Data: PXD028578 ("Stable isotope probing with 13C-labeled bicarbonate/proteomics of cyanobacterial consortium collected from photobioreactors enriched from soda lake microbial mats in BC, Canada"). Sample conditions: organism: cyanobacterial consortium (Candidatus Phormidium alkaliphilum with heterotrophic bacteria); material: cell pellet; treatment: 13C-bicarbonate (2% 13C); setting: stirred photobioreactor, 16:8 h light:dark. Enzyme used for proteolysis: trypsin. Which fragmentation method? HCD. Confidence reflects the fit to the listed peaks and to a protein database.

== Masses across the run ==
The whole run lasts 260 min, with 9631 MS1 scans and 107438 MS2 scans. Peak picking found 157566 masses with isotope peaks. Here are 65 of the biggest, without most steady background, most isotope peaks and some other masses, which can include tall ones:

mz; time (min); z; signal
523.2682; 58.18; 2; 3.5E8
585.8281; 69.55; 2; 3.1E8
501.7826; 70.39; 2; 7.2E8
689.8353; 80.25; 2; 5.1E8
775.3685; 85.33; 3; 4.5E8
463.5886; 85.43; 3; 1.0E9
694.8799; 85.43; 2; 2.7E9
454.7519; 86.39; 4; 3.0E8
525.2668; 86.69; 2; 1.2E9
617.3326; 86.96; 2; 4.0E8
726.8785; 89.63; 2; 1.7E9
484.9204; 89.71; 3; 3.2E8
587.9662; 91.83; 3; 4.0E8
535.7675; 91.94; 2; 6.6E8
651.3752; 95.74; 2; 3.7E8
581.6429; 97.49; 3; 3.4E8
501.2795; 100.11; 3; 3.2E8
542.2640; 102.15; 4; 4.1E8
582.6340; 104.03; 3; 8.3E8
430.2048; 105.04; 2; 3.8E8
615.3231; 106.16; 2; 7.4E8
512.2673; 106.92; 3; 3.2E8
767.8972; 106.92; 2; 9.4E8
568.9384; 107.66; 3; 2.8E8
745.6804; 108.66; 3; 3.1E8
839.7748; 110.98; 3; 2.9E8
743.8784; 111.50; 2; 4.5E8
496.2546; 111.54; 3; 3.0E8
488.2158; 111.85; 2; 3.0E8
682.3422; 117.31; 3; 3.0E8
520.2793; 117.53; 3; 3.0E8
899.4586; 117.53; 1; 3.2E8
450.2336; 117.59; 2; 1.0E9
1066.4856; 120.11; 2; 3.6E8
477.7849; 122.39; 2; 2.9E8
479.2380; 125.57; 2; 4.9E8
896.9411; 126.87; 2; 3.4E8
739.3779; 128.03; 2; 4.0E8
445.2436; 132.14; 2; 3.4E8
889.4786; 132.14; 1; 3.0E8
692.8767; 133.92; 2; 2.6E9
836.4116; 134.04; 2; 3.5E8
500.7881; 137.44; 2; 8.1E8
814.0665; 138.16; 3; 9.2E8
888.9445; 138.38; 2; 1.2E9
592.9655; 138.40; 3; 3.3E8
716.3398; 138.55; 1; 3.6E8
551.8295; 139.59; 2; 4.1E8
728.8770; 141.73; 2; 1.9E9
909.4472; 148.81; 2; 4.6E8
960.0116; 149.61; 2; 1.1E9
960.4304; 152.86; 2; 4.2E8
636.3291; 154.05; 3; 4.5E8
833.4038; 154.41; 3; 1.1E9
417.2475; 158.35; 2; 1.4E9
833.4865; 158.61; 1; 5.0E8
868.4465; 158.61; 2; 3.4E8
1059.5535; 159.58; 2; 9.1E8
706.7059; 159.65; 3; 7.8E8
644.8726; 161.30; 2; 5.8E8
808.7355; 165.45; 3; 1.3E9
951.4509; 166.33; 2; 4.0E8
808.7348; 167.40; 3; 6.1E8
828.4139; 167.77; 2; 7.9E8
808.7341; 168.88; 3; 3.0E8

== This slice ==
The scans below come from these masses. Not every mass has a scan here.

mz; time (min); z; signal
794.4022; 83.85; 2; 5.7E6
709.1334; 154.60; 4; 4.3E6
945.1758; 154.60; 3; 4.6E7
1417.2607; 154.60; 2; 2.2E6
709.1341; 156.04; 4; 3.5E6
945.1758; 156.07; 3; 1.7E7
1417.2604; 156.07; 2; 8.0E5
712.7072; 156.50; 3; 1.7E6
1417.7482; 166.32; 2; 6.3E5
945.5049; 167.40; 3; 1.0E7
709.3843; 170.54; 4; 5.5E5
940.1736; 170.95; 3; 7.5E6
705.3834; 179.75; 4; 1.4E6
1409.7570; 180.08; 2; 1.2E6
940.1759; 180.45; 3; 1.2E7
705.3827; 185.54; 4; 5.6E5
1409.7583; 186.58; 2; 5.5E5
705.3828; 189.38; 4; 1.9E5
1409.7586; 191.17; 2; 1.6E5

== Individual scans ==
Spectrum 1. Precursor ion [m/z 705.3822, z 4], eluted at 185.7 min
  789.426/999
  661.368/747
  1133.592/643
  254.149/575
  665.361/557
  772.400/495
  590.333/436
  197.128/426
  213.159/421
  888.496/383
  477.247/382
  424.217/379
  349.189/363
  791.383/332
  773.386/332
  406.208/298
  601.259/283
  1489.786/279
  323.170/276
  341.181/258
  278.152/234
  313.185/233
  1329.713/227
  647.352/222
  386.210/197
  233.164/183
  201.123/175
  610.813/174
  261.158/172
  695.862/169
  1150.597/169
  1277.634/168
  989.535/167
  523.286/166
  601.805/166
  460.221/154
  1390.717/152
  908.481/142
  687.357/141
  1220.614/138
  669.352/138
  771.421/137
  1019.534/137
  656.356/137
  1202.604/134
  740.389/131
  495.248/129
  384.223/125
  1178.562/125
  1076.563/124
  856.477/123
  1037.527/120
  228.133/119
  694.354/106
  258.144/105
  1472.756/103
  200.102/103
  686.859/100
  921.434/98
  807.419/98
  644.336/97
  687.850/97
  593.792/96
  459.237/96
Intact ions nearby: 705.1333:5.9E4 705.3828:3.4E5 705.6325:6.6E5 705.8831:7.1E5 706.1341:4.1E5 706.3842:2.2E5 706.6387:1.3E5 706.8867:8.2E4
Peak assignments: 278.152 is y2, 349.189 is y3, 477.247 is y4, 590.333 is y5, 661.368 is y6, 789.426 is y7, 888.496 is y8, 989.535 is y9, 1076.563 is y10, 1329.713 is y13, 665.361 is y13^2+, 213.159 is b2, 856.477 is b8, 1019.534 is b9, 1133.592 is b10, 1220.614 is b11, 610.813 is b11^2+, 1390.717 is b13, 695.862 is b13^2+, 1489.786 is b14, 459.237 is y4-18, 460.221 is y4-17, 644.336 is y6-17, 772.400 is y7-17, 656.356 is y13-18^2+, 1202.604 is b11-18, 601.805 is b11-18^2+, 686.859 is b13-18^2+, 1472.756 is b14-17, 197.128 is VP internal, 200.102 is QA internal, 201.123 is SL internal, 228.133 is VQ internal, 254.149 is GVP internal, 258.144 is KE internal, 313.185 is QAI internal, 341.181 is PVGS internal, 384.223 is AIQA internal, 687.357 is b13-18^2+ isotope
Match: VLN(+0.98)GLKETYNSLGVPVGSTVQAIQAMK (medium, 75%); else anything else (very low, 25%)

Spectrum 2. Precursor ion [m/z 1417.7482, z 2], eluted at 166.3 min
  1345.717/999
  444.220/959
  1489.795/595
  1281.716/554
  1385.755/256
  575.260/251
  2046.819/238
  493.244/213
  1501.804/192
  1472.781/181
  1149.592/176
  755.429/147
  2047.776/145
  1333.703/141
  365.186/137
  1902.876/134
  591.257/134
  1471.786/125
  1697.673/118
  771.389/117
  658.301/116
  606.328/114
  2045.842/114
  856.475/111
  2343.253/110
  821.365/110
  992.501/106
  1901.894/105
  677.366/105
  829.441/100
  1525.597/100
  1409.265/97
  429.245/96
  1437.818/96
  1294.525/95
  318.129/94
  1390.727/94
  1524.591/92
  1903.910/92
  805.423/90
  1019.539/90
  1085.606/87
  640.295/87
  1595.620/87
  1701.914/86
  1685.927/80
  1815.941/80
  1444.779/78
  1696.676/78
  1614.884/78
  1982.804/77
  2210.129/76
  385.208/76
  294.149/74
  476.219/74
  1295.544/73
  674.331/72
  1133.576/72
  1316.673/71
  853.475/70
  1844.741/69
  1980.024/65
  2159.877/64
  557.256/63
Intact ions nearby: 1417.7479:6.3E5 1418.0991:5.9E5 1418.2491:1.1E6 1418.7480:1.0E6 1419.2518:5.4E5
Peak assignments: 294.149 is y2, 365.186 is y3, 493.244 is y4, 606.328 is y5, 677.366 is y6, 805.423 is y7, 1149.592 is y11, 1345.717 is y13, 1444.779 is y14, 1501.804 is y15, 1614.884 is y16, 1701.914 is y17, 1815.941 is y18, 385.208 is b4, 755.429 is b7, 856.475 is b8, 1019.539 is b9, 1133.576 is b10, 1333.703 is b12, 1390.727 is b13, 1489.795 is b14, 1685.927 is b16, 429.245 is y4-64, 476.219 is y4-17, 1281.716 is y13-64, 1316.673 is b12-17, 1471.786 is b14-18, 1472.781 is b14-17, 1385.755 is parent-64^2+
Match: VLN(+0.98)GLKETYNSLGVPVGSTVQAIQAM(+15.99)K (fairly high, 90%)

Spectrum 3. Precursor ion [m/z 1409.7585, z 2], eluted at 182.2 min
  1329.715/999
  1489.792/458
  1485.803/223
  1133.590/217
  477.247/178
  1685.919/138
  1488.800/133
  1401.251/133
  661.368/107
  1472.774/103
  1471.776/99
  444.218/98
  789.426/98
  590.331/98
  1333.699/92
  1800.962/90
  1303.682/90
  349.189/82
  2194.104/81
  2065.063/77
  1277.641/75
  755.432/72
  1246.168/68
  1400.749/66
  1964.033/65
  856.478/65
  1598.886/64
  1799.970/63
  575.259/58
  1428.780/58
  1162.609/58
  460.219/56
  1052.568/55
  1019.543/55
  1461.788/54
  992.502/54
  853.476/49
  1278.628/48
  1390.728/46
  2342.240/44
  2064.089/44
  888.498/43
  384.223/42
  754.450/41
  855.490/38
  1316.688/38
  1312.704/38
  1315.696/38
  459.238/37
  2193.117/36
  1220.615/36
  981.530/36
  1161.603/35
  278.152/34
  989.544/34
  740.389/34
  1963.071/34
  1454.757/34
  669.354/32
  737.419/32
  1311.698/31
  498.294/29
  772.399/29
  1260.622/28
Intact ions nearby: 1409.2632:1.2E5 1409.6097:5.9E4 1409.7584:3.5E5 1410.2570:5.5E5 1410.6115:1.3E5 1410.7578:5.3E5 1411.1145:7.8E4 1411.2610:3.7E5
Compared with scan 2, the neutral mass is about 15.98 Da lighter. Recurring here: that scan's b7, b8, b9, b10, b12, b13, b14 and b16. Shifted by that mass: scan 2's y7 to 789.426, y13 to 1329.715, y14 to 1428.780, y15 to 1485.803, y16 to 1598.886.
Peak assignments: 278.152 is y2, 349.189 is y3, 477.247 is y4, 590.331 is y5, 661.368 is y6, 789.426 is y7, 888.498 is y8, 989.544 is y9, 1329.715 is y13, 1428.780 is y14, 1485.803 is y15, 1598.886 is y16, 1799.970 is y18, 1963.071 is y19, 2064.089 is y20, 2193.117 is y21, 1246.168 is y24^2+, 1303.682 is y25^2+, 498.294 is b5, 755.432 is b7, 856.478 is b8, 1019.543 is b9, 1133.590 is b10, 1220.615 is b11, 1333.699 is b12, 1390.728 is b13, 1489.792 is b14, 1685.919 is b16, 2342.240 is b23, 459.238 is y4-18, 460.219 is y4-17, 772.399 is y7-17, 1311.698 is y13-18, 1312.704 is y13-17, 737.419 is b7-18, 1315.696 is b12-18, 1316.688 is b12-17, 1471.776 is b14-18, 1472.774 is b14-17, 1162.609 is b23-18^2+, 1461.788 is a14, 1400.749 is parent-18^2+, 1401.251 is parent-17^2+, 384.223 is AIQA internal, 1800.962 is y18 isotope, 2194.104 is y21 isotope
Match: VLN(+0.98)GLKETYNSLGVPVGSTVQAIQAMK (fairly high, 85%); else VLNGLKETYN(+0.98)SLGVPVGSTVQAIQAMK (very low, 5%)
These differ only in where the modification sits.

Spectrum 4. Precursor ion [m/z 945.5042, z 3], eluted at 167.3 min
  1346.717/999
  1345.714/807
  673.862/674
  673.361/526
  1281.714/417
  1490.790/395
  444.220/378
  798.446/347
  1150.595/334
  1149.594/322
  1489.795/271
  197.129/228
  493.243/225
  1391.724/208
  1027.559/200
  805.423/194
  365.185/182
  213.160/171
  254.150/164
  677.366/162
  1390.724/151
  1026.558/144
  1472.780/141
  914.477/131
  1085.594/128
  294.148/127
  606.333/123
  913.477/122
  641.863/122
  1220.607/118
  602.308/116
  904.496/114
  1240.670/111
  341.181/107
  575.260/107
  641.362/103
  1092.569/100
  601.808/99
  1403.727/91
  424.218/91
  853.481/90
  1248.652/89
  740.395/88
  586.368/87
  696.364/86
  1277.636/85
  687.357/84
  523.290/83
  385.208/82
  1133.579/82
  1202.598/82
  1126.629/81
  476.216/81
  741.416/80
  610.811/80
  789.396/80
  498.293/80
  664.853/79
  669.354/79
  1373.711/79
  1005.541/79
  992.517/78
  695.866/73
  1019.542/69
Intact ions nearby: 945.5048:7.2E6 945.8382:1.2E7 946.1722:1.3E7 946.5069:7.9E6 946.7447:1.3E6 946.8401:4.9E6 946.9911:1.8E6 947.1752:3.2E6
Same neutral mass as scan 2, in a different charge state. Recurring here: scan 2's y2, y3, y4, y5, y6, y7, y11 and y13.
Peak assignments: 294.148 is y2, 365.185 is y3, 493.243 is y4, 606.333 is y5, 677.366 is y6, 805.423 is y7, 904.496 is y8, 1005.541 is y9, 1092.569 is y10, 1149.594 is y11, 1248.652 is y12, 1345.714 is y13, 673.361 is y13^2+, 213.160 is b2, 385.208 is b4, 498.293 is b5, 1019.542 is b9, 1133.579 is b10, 1220.607 is b11, 610.811 is b11^2+, 1390.724 is b13, 695.866 is b13^2+, 1489.795 is b14, 476.216 is y4-17, 1085.594 is y11-64, 1281.714 is y13-64, 641.362 is y13-64^2+, 664.853 is y13-17^2+, 1202.598 is b11-18, 601.808 is b11-18^2+, 687.357 is b13-17^2+, 197.129 is VP internal, 254.150 is GVP internal, 341.181 is PVGS internal, 602.308 is b11-18^2+ isotope, 641.863 is y13-64^2+ isotope, 673.862 is y13^2+ isotope, 696.364 is b13^2+ isotope, 1150.595 is y11 isotope, 1346.717 is y13 isotope, 1391.724 is b13 isotope, 1490.790 is b14 isotope
Match: VLN(+0.98)GLKETYNSLGVPVGSTVQAIQAM(+15.99)K (fairly high, 95%)

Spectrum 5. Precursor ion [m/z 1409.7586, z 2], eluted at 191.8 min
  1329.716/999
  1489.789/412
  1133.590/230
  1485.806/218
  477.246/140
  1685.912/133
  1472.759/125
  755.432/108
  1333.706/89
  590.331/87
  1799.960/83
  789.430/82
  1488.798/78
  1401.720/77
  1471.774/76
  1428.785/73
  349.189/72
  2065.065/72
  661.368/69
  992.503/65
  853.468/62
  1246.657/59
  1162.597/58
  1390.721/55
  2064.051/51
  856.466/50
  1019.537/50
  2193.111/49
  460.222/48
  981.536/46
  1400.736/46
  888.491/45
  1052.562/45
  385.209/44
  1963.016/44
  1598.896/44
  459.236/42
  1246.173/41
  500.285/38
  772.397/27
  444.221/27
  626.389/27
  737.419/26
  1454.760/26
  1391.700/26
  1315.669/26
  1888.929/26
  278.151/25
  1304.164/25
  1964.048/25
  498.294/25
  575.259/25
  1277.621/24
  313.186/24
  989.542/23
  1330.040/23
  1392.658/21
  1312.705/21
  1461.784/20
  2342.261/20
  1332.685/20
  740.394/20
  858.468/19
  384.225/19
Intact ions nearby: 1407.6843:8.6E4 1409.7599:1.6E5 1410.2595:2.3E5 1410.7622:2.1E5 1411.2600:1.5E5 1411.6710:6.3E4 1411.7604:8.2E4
The same precursor as scan 3, but 10 min later. Shared peaks include that scan's y13, y14, y15, y16, y18, y20, y21 and y24^2+.
Peak assignments: 278.151 is y2, 349.189 is y3, 477.246 is y4, 590.331 is y5, 661.368 is y6, 789.430 is y7, 888.491 is y8, 989.542 is y9, 1329.716 is y13, 1428.785 is y14, 1485.806 is y15, 1598.896 is y16, 1799.960 is y18, 1963.016 is y19, 2064.051 is y20, 2193.111 is y21, 1246.173 is y24^2+, 385.209 is b4, 498.294 is b5, 626.389 is b6, 755.432 is b7, 856.466 is b8, 1019.537 is b9, 1133.590 is b10, 1333.706 is b12, 1390.721 is b13, 1489.789 is b14, 1685.912 is b16, 2342.261 is b23, 459.236 is y4-18, 460.222 is y4-17, 772.397 is y7-17, 1312.705 is y13-17, 737.419 is b7-18, 1315.669 is b12-18, 1471.774 is b14-18, 1472.759 is b14-17, 1461.784 is a14, 1400.736 is parent-18^2+, 313.186 is QAI internal, 384.225 is AIQA internal, 2065.065 is y20 isotope
Match: VLN(+0.98)GLKETYNSLGVPVGSTVQAIQAMK (fairly high, 85%); else anything else (very low, 15%)

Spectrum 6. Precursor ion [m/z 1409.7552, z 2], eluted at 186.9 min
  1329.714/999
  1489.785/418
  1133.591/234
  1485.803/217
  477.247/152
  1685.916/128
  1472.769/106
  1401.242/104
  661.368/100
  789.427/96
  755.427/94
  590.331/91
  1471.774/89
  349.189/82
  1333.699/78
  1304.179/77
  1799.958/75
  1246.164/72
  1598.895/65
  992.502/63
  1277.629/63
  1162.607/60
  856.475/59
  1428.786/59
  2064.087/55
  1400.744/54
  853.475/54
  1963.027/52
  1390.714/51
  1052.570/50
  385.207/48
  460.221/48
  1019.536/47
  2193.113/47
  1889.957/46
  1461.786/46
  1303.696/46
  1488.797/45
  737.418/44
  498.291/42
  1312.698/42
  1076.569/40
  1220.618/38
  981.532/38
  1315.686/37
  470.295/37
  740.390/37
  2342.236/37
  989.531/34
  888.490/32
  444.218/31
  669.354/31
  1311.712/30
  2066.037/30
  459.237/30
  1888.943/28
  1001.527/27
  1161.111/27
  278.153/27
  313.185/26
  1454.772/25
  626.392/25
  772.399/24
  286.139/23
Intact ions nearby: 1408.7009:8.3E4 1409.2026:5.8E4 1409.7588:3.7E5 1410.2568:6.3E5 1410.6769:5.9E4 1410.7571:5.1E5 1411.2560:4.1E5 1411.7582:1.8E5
The same precursor as scan 3, but 5 min later. Recurring here: that scan's y13, y14, y15, y16, y18, y20, y21 and y24^2+.
Peak assignments: 278.153 is y2, 349.189 is y3, 477.247 is y4, 590.331 is y5, 661.368 is y6, 789.427 is y7, 888.490 is y8, 989.531 is y9, 1076.569 is y10, 1329.714 is y13, 1428.786 is y14, 1485.803 is y15, 1598.895 is y16, 1799.958 is y18, 1963.027 is y19, 2064.087 is y20, 2193.113 is y21, 1161.111 is y22^2+, 1246.164 is y24^2+, 385.207 is b4, 498.291 is b5, 626.392 is b6, 755.427 is b7, 856.475 is b8, 1019.536 is b9, 1133.591 is b10, 1220.618 is b11, 1333.699 is b12, 1390.714 is b13, 1489.785 is b14, 1685.916 is b16, 2342.236 is b23, 459.237 is y4-18, 460.221 is y4-17, 772.399 is y7-17, 1311.712 is y13-18, 1312.698 is y13-17, 737.418 is b7-18, 1001.527 is b9-18, 1315.686 is b12-18, 1471.774 is b14-18, 1472.769 is b14-17, 470.295 is a5, 1461.786 is a14, 1400.744 is parent-18^2+, 1401.242 is parent-17^2+, 286.139 is LN(+0.98)G internal, 313.185 is QAI internal
Match: VLN(+0.98)GLKETYNSLGVPVGSTVQAIQAMK (fairly high, 95%)

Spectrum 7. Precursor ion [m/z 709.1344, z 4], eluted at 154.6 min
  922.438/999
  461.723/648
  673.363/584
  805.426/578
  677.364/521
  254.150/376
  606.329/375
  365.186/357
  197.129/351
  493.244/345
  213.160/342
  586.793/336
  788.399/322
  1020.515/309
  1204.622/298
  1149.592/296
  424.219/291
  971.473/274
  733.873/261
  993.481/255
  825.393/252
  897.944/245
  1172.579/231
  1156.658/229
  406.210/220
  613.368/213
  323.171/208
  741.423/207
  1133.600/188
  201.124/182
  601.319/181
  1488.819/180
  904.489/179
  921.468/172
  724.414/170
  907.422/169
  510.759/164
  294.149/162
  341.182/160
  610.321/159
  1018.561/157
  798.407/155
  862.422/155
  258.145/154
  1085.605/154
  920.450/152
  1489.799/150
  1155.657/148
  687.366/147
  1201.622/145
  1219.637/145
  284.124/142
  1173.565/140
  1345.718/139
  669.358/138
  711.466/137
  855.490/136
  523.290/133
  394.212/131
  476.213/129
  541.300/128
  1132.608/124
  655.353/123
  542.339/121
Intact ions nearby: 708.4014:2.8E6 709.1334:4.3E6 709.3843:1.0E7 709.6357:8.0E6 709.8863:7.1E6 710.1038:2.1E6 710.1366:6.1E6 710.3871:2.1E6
Against scan 2, the neutral mass is about 0.97 Da lighter. Shared peaks include that scan's y2, y3, y4, y5, y6, y7, y11 and y13. Shifted by that mass: that scan's b8 to 855.490, b9 to 1018.561, b10 to 1132.608, b14 to 1488.819.
Peak assignments: 294.149 is y2, 365.186 is y3, 493.244 is y4, 606.329 is y5, 677.364 is y6, 805.426 is y7, 904.489 is y8, 1149.592 is y11, 1345.718 is y13, 673.363 is y13^2+, 213.160 is b2, 855.490 is b8, 1018.561 is b9, 1132.608 is b10, 1219.637 is b11, 610.321 is b11^2+, 1488.819 is b14, 476.213 is y4-17, 613.368 is y6-64, 741.423 is y7-64, 788.399 is y7-17, 1201.622 is b11-18, 601.319 is b11-18^2+, 254.150 is GVP internal, 258.145 is SLG internal, 341.182 is PVGS internal, 541.300 is PVGSTV internal
Match: VLNGLKETYNSLGVPVGSTVQAIQAM(+15.99)K (high, 99%)

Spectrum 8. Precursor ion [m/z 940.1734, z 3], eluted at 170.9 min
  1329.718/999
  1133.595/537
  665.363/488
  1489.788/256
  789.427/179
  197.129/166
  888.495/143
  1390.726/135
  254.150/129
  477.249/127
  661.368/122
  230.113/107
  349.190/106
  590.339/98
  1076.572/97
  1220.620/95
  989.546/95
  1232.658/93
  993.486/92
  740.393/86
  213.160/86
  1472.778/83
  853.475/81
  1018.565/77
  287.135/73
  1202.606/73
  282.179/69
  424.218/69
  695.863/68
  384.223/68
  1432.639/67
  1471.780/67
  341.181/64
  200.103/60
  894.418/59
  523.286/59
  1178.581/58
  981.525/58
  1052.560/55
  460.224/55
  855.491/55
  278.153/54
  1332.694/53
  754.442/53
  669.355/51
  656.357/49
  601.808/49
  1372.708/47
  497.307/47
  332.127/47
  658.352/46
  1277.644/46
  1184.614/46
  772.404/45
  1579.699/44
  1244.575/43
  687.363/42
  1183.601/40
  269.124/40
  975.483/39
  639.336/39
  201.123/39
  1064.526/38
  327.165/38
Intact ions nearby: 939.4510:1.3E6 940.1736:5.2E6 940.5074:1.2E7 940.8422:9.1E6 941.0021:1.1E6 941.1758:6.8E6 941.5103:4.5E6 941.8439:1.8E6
The same neutral mass as scan 6, in a different charge state, but 16 min earlier. A modification may sit on another residue here, which would move the fragments between the two sites. Recurring here: that scan's y4, y5, y6, y7, y8, y9, y10 and y13.
Peak assignments: 278.153 is y2, 349.190 is y3, 477.249 is y4, 590.339 is y5, 661.368 is y6, 789.427 is y7, 888.495 is y8, 989.546 is y9, 1076.572 is y10, 1232.658 is y12, 1329.718 is y13, 665.363 is y13^2+, 213.160 is b2, 384.223 is b4, 497.307 is b5, 754.442 is b7, 855.491 is b8, 1018.565 is b9, 1133.595 is b10, 1220.620 is b11, 1390.726 is b13, 695.863 is b13^2+, 1489.788 is b14, 460.224 is y4-17, 772.404 is y7-17, 656.357 is y13-18^2+, 1202.606 is b11-18, 601.808 is b11-18^2+, 658.352 is b12-18^2+, 1372.708 is b13-18, 1471.780 is b14-18, 1472.778 is b14-17, 197.129 is VP internal, 200.103 is QA internal, 201.123 is SL internal, 254.150 is GVP internal, 341.181 is PVGS internal
Match: VLNGLKETYN(+0.98)SLGVPVGSTVQAIQAMK (fairly high, 95%)

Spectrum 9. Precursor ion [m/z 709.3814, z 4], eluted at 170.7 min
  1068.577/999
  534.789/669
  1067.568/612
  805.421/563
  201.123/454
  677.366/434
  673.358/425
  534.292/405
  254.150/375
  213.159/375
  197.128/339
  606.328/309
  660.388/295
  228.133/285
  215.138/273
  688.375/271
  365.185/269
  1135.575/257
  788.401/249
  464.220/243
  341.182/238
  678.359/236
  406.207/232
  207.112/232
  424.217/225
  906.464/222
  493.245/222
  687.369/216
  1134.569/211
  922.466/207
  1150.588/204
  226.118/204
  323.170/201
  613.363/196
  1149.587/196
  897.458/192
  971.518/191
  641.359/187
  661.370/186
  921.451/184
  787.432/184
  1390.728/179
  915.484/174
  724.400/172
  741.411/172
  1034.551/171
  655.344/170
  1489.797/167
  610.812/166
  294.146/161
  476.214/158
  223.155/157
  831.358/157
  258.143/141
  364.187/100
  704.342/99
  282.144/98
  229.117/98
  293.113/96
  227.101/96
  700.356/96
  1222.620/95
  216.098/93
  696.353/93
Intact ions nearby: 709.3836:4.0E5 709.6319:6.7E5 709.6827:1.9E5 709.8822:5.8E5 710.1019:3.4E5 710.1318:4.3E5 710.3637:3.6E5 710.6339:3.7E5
Same neutral mass as scan 4, at another charge, but 3 min later. The peaks in common include scan 4's y2, y3, y4, y5, y6, y7, y11 and y13^2+.
Peak assignments: 294.146 is y2, 365.185 is y3, 493.245 is y4, 606.328 is y5, 677.366 is y6, 805.421 is y7, 1149.587 is y11, 673.358 is y13^2+, 213.159 is b2, 610.812 is b11^2+, 1390.728 is b13, 1489.797 is b14, 915.484 is b18^2+, 476.214 is y4-17, 613.363 is y6-64, 788.401 is y7-17, 641.359 is y13-64^2+, 254.150 is GVP internal, 258.143 is SLG internal, 341.182 is PVGS internal, 1150.588 is y11 isotope
Match: VLN(+0.98)GLKETYNSLGVPVGSTVQAIQAM(+15.99)K (medium, 75%); else VLNGLKETYN(+0.98)SLGVPVGSTVQAIQAM(+15.99)K (very low, 10%); else anything else (very low, 15%)
These differ only in where the modification sits.

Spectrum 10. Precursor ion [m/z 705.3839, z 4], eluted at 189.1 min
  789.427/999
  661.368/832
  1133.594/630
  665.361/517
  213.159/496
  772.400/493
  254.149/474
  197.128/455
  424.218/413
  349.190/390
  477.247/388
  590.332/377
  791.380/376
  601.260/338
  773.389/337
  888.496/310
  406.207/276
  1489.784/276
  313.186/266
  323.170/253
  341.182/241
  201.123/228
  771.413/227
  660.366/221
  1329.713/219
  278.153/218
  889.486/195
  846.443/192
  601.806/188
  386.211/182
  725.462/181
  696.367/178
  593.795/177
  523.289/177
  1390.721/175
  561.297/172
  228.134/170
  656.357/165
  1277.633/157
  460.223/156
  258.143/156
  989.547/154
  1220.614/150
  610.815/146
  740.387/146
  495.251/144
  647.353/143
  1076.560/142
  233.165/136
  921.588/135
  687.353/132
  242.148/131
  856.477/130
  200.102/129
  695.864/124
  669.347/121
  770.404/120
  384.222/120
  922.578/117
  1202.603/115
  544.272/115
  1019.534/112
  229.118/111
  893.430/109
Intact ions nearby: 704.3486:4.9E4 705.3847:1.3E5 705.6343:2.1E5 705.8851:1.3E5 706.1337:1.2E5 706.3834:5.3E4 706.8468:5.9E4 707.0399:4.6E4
The same neutral mass as scan 5, at another charge, but 3 min earlier. The peaks in common include that scan's y3, y4, y5, y6, y7, y8, y9 and y13.
Peak assignments: 278.153 is y2, 349.190 is y3, 477.247 is y4, 590.332 is y5, 661.368 is y6, 789.427 is y7, 888.496 is y8, 989.547 is y9, 1329.713 is y13, 665.361 is y13^2+, 213.159 is b2, 856.477 is b8, 1019.534 is b9, 1133.594 is b10, 1220.614 is b11, 610.815 is b11^2+, 1390.721 is b13, 695.864 is b13^2+, 1489.784 is b14, 460.223 is y4-17, 772.400 is y7-17, 656.357 is y13-18^2+, 1202.603 is b11-18, 601.806 is b11-18^2+, 687.353 is b13-17^2+, 197.128 is VP internal, 200.102 is QA internal, 201.123 is SL internal, 228.134 is VQ internal, 229.118 is LN(+0.98) internal, 242.148 is IQ internal, 254.149 is GVP internal, 258.143 is KE internal, 313.186 is QAI internal, 341.182 is PVGS internal, 384.222 is AIQA internal, 696.367 is b13^2+ isotope
Match: VLN(+0.98)GLKETYNSLGVPVGSTVQAIQAMK (medium, 75%); else anything else (very low, 25%)

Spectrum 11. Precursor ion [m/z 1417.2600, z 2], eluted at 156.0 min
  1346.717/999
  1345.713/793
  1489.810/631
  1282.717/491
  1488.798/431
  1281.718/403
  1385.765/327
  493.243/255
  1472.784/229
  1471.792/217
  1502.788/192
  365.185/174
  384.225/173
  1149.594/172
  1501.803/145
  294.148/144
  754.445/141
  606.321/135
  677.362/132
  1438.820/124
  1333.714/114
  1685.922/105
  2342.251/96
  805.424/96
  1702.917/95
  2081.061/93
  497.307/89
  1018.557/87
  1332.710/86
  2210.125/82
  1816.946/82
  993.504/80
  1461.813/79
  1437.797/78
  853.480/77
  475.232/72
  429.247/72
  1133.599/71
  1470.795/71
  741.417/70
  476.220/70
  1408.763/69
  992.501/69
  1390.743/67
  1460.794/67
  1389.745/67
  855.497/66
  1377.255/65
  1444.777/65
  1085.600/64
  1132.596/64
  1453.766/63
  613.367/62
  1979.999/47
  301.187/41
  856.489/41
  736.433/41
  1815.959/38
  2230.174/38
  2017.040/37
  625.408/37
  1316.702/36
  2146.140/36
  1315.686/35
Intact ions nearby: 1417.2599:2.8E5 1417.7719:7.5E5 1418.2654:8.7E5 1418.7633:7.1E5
The same neutral mass as scan 7, at another charge. Shared peaks include scan 7's y2, y3, y4, y5, y6, y7, y11 and y13.
Peak assignments: 294.148 is y2, 365.185 is y3, 493.243 is y4, 606.321 is y5, 677.362 is y6, 805.424 is y7, 1149.594 is y11, 1345.713 is y13, 1444.777 is y14, 1501.803 is y15, 1815.959 is y18, 384.225 is b4, 497.307 is b5, 625.408 is b6, 754.445 is b7, 855.497 is b8, 1018.557 is b9, 1132.596 is b10, 1332.710 is b12, 1389.745 is b13, 1488.798 is b14, 301.187 is y3-64, 429.247 is y4-64, 475.232 is y4-18, 476.220 is y4-17, 613.367 is y6-64, 1085.600 is y11-64, 1281.718 is y13-64, 1437.797 is y15-64, 736.433 is b7-18, 1315.686 is b12-17, 1470.795 is b14-18, 1471.792 is b14-17, 1133.599 is b10 isotope, 1282.717 is y13-64 isotope, 1333.714 is b12 isotope, 1346.717 is y13 isotope, 1390.743 is b13 isotope, 1472.784 is b14-17 isotope, 1489.810 is b14 isotope
Match: VLNGLKETYNSLGVPVGSTVQAIQAM(+15.99)K (high, 99%)

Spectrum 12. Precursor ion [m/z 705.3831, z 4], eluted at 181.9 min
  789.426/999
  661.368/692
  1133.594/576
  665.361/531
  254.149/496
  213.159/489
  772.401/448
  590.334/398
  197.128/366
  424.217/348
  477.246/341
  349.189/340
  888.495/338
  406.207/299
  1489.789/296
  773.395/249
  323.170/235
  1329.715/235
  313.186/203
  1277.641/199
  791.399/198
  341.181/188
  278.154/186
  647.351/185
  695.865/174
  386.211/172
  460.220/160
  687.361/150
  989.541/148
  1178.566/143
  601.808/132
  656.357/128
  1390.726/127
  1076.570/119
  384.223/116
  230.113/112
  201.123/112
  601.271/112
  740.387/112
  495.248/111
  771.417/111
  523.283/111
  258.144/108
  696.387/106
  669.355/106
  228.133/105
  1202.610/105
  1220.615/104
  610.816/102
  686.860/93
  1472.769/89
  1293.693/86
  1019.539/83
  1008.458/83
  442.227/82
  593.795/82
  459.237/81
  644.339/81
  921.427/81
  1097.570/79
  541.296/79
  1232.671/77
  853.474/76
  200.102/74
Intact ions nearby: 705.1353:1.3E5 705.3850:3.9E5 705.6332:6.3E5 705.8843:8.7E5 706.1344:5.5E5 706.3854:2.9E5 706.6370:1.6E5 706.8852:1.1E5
The same neutral mass as scan 5, in a different charge state, but 10 min earlier. Recurring here: scan 5's y3, y4, y5, y6, y7, y8, y9 and y13.
Peak assignments: 278.154 is y2, 349.189 is y3, 477.246 is y4, 590.334 is y5, 661.368 is y6, 789.426 is y7, 888.495 is y8, 989.541 is y9, 1076.570 is y10, 1232.671 is y12, 1329.715 is y13, 665.361 is y13^2+, 213.159 is b2, 1019.539 is b9, 1220.615 is b11, 610.816 is b11^2+, 1390.726 is b13, 695.865 is b13^2+, 1489.789 is b14, 459.237 is y4-18, 460.220 is y4-17, 644.339 is y6-17, 772.401 is y7-17, 656.357 is y13-18^2+, 1202.610 is b11-18, 601.808 is b11-18^2+, 686.860 is b13-18^2+, 1472.769 is b14-17, 197.128 is VP internal, 200.102 is QA internal, 201.123 is SL internal, 228.133 is VQ internal, 254.149 is GVP internal, 258.144 is KE internal, 313.186 is QAI internal, 341.181 is PVGS internal, 384.223 is AIQA internal, 442.227 is PVGST internal, 541.296 is PVGSTV internal, 687.361 is b13-18^2+ isotope
Match: VLN(+0.98)GLKETYNSLGVPVGSTVQAIQAMK (medium, 80%); else VLNGLKETYN(+0.98)SLGVPVGSTVQAIQAMK (very low, 10%)
These differ only in where the modification sits.

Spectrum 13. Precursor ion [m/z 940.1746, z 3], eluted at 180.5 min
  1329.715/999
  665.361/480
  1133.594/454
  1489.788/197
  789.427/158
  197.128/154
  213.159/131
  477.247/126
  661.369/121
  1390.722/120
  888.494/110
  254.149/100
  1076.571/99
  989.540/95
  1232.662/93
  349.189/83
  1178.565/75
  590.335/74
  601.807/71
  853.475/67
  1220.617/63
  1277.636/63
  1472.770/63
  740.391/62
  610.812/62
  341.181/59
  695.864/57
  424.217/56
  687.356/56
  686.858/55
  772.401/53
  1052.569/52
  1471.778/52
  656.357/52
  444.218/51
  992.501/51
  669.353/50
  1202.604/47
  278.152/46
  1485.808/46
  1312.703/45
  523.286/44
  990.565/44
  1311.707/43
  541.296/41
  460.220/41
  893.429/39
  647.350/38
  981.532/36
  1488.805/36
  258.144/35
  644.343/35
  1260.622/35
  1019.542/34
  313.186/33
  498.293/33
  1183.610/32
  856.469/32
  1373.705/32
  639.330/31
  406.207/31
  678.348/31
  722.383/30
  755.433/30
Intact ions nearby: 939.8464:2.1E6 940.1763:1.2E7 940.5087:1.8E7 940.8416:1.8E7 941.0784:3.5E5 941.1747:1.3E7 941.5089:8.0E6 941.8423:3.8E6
The same neutral mass as scan 3, in a different charge state, but 2 min earlier. The peaks in common include scan 3's y4, y5, y6, y7, y8, y9, y13 and y15.
Peak assignments: 278.152 is y2, 349.189 is y3, 477.247 is y4, 590.335 is y5, 661.369 is y6, 789.427 is y7, 888.494 is y8, 989.540 is y9, 1076.571 is y10, 1232.662 is y12, 1329.715 is y13, 665.361 is y13^2+, 1485.808 is y15, 213.159 is b2, 498.293 is b5, 755.433 is b7, 856.469 is b8, 1019.542 is b9, 1133.594 is b10, 1220.617 is b11, 610.812 is b11^2+, 1390.722 is b13, 695.864 is b13^2+, 1489.788 is b14, 460.220 is y4-17, 644.343 is y6-17, 772.401 is y7-17, 1311.707 is y13-18, 1312.703 is y13-17, 656.357 is y13-18^2+, 1202.604 is b11-18, 601.807 is b11-18^2+, 1373.705 is b13-17, 686.858 is b13-18^2+, 687.356 is b13-17^2+, 1471.778 is b14-18, 1472.770 is b14-17, 197.128 is VP internal, 254.149 is GVP internal, 258.144 is KE internal, 313.186 is QAI internal, 341.181 is PVGS internal, 541.296 is PVGSTV internal
Match: VLN(+0.98)GLKETYNSLGVPVGSTVQAIQAMK (fairly high, 95%)

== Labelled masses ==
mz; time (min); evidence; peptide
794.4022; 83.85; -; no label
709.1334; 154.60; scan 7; VLNGLKETYNSLGVPVGSTVQAIQAM(+15.99)K
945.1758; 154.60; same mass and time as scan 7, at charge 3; VLNGLKETYNSLGVPVGSTVQAIQAM(+15.99)K
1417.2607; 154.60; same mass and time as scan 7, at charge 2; VLNGLKETYNSLGVPVGSTVQAIQAM(+15.99)K
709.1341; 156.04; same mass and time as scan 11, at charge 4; VLNGLKETYNSLGVPVGSTVQAIQAM(+15.99)K
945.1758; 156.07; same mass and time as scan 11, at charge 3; VLNGLKETYNSLGVPVGSTVQAIQAM(+15.99)K
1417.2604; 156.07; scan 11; VLNGLKETYNSLGVPVGSTVQAIQAM(+15.99)K
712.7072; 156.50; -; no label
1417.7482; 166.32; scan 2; VLN(+0.98)GLKETYNSLGVPVGSTVQAIQAM(+15.99)K
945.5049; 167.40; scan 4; VLN(+0.98)GLKETYNSLGVPVGSTVQAIQAM(+15.99)K
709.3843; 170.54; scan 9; VLN(+0.98)GLKETYNSLGVPVGSTVQAIQAM(+15.99)K (site uncertain)
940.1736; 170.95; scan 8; VLNGLKETYN(+0.98)SLGVPVGSTVQAIQAMK
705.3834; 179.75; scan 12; VLN(+0.98)GLKETYNSLGVPVGSTVQAIQAMK (site uncertain)
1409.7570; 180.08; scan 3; VLN(+0.98)GLKETYNSLGVPVGSTVQAIQAMK (site uncertain)
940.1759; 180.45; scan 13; VLN(+0.98)GLKETYNSLGVPVGSTVQAIQAMK
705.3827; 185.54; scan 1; VLN(+0.98)GLKETYNSLGVPVGSTVQAIQAMK (uncertain)
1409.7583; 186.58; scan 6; VLN(+0.98)GLKETYNSLGVPVGSTVQAIQAMK
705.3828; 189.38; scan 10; VLN(+0.98)GLKETYNSLGVPVGSTVQAIQAMK (uncertain)
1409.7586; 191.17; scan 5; VLN(+0.98)GLKETYNSLGVPVGSTVQAIQAMK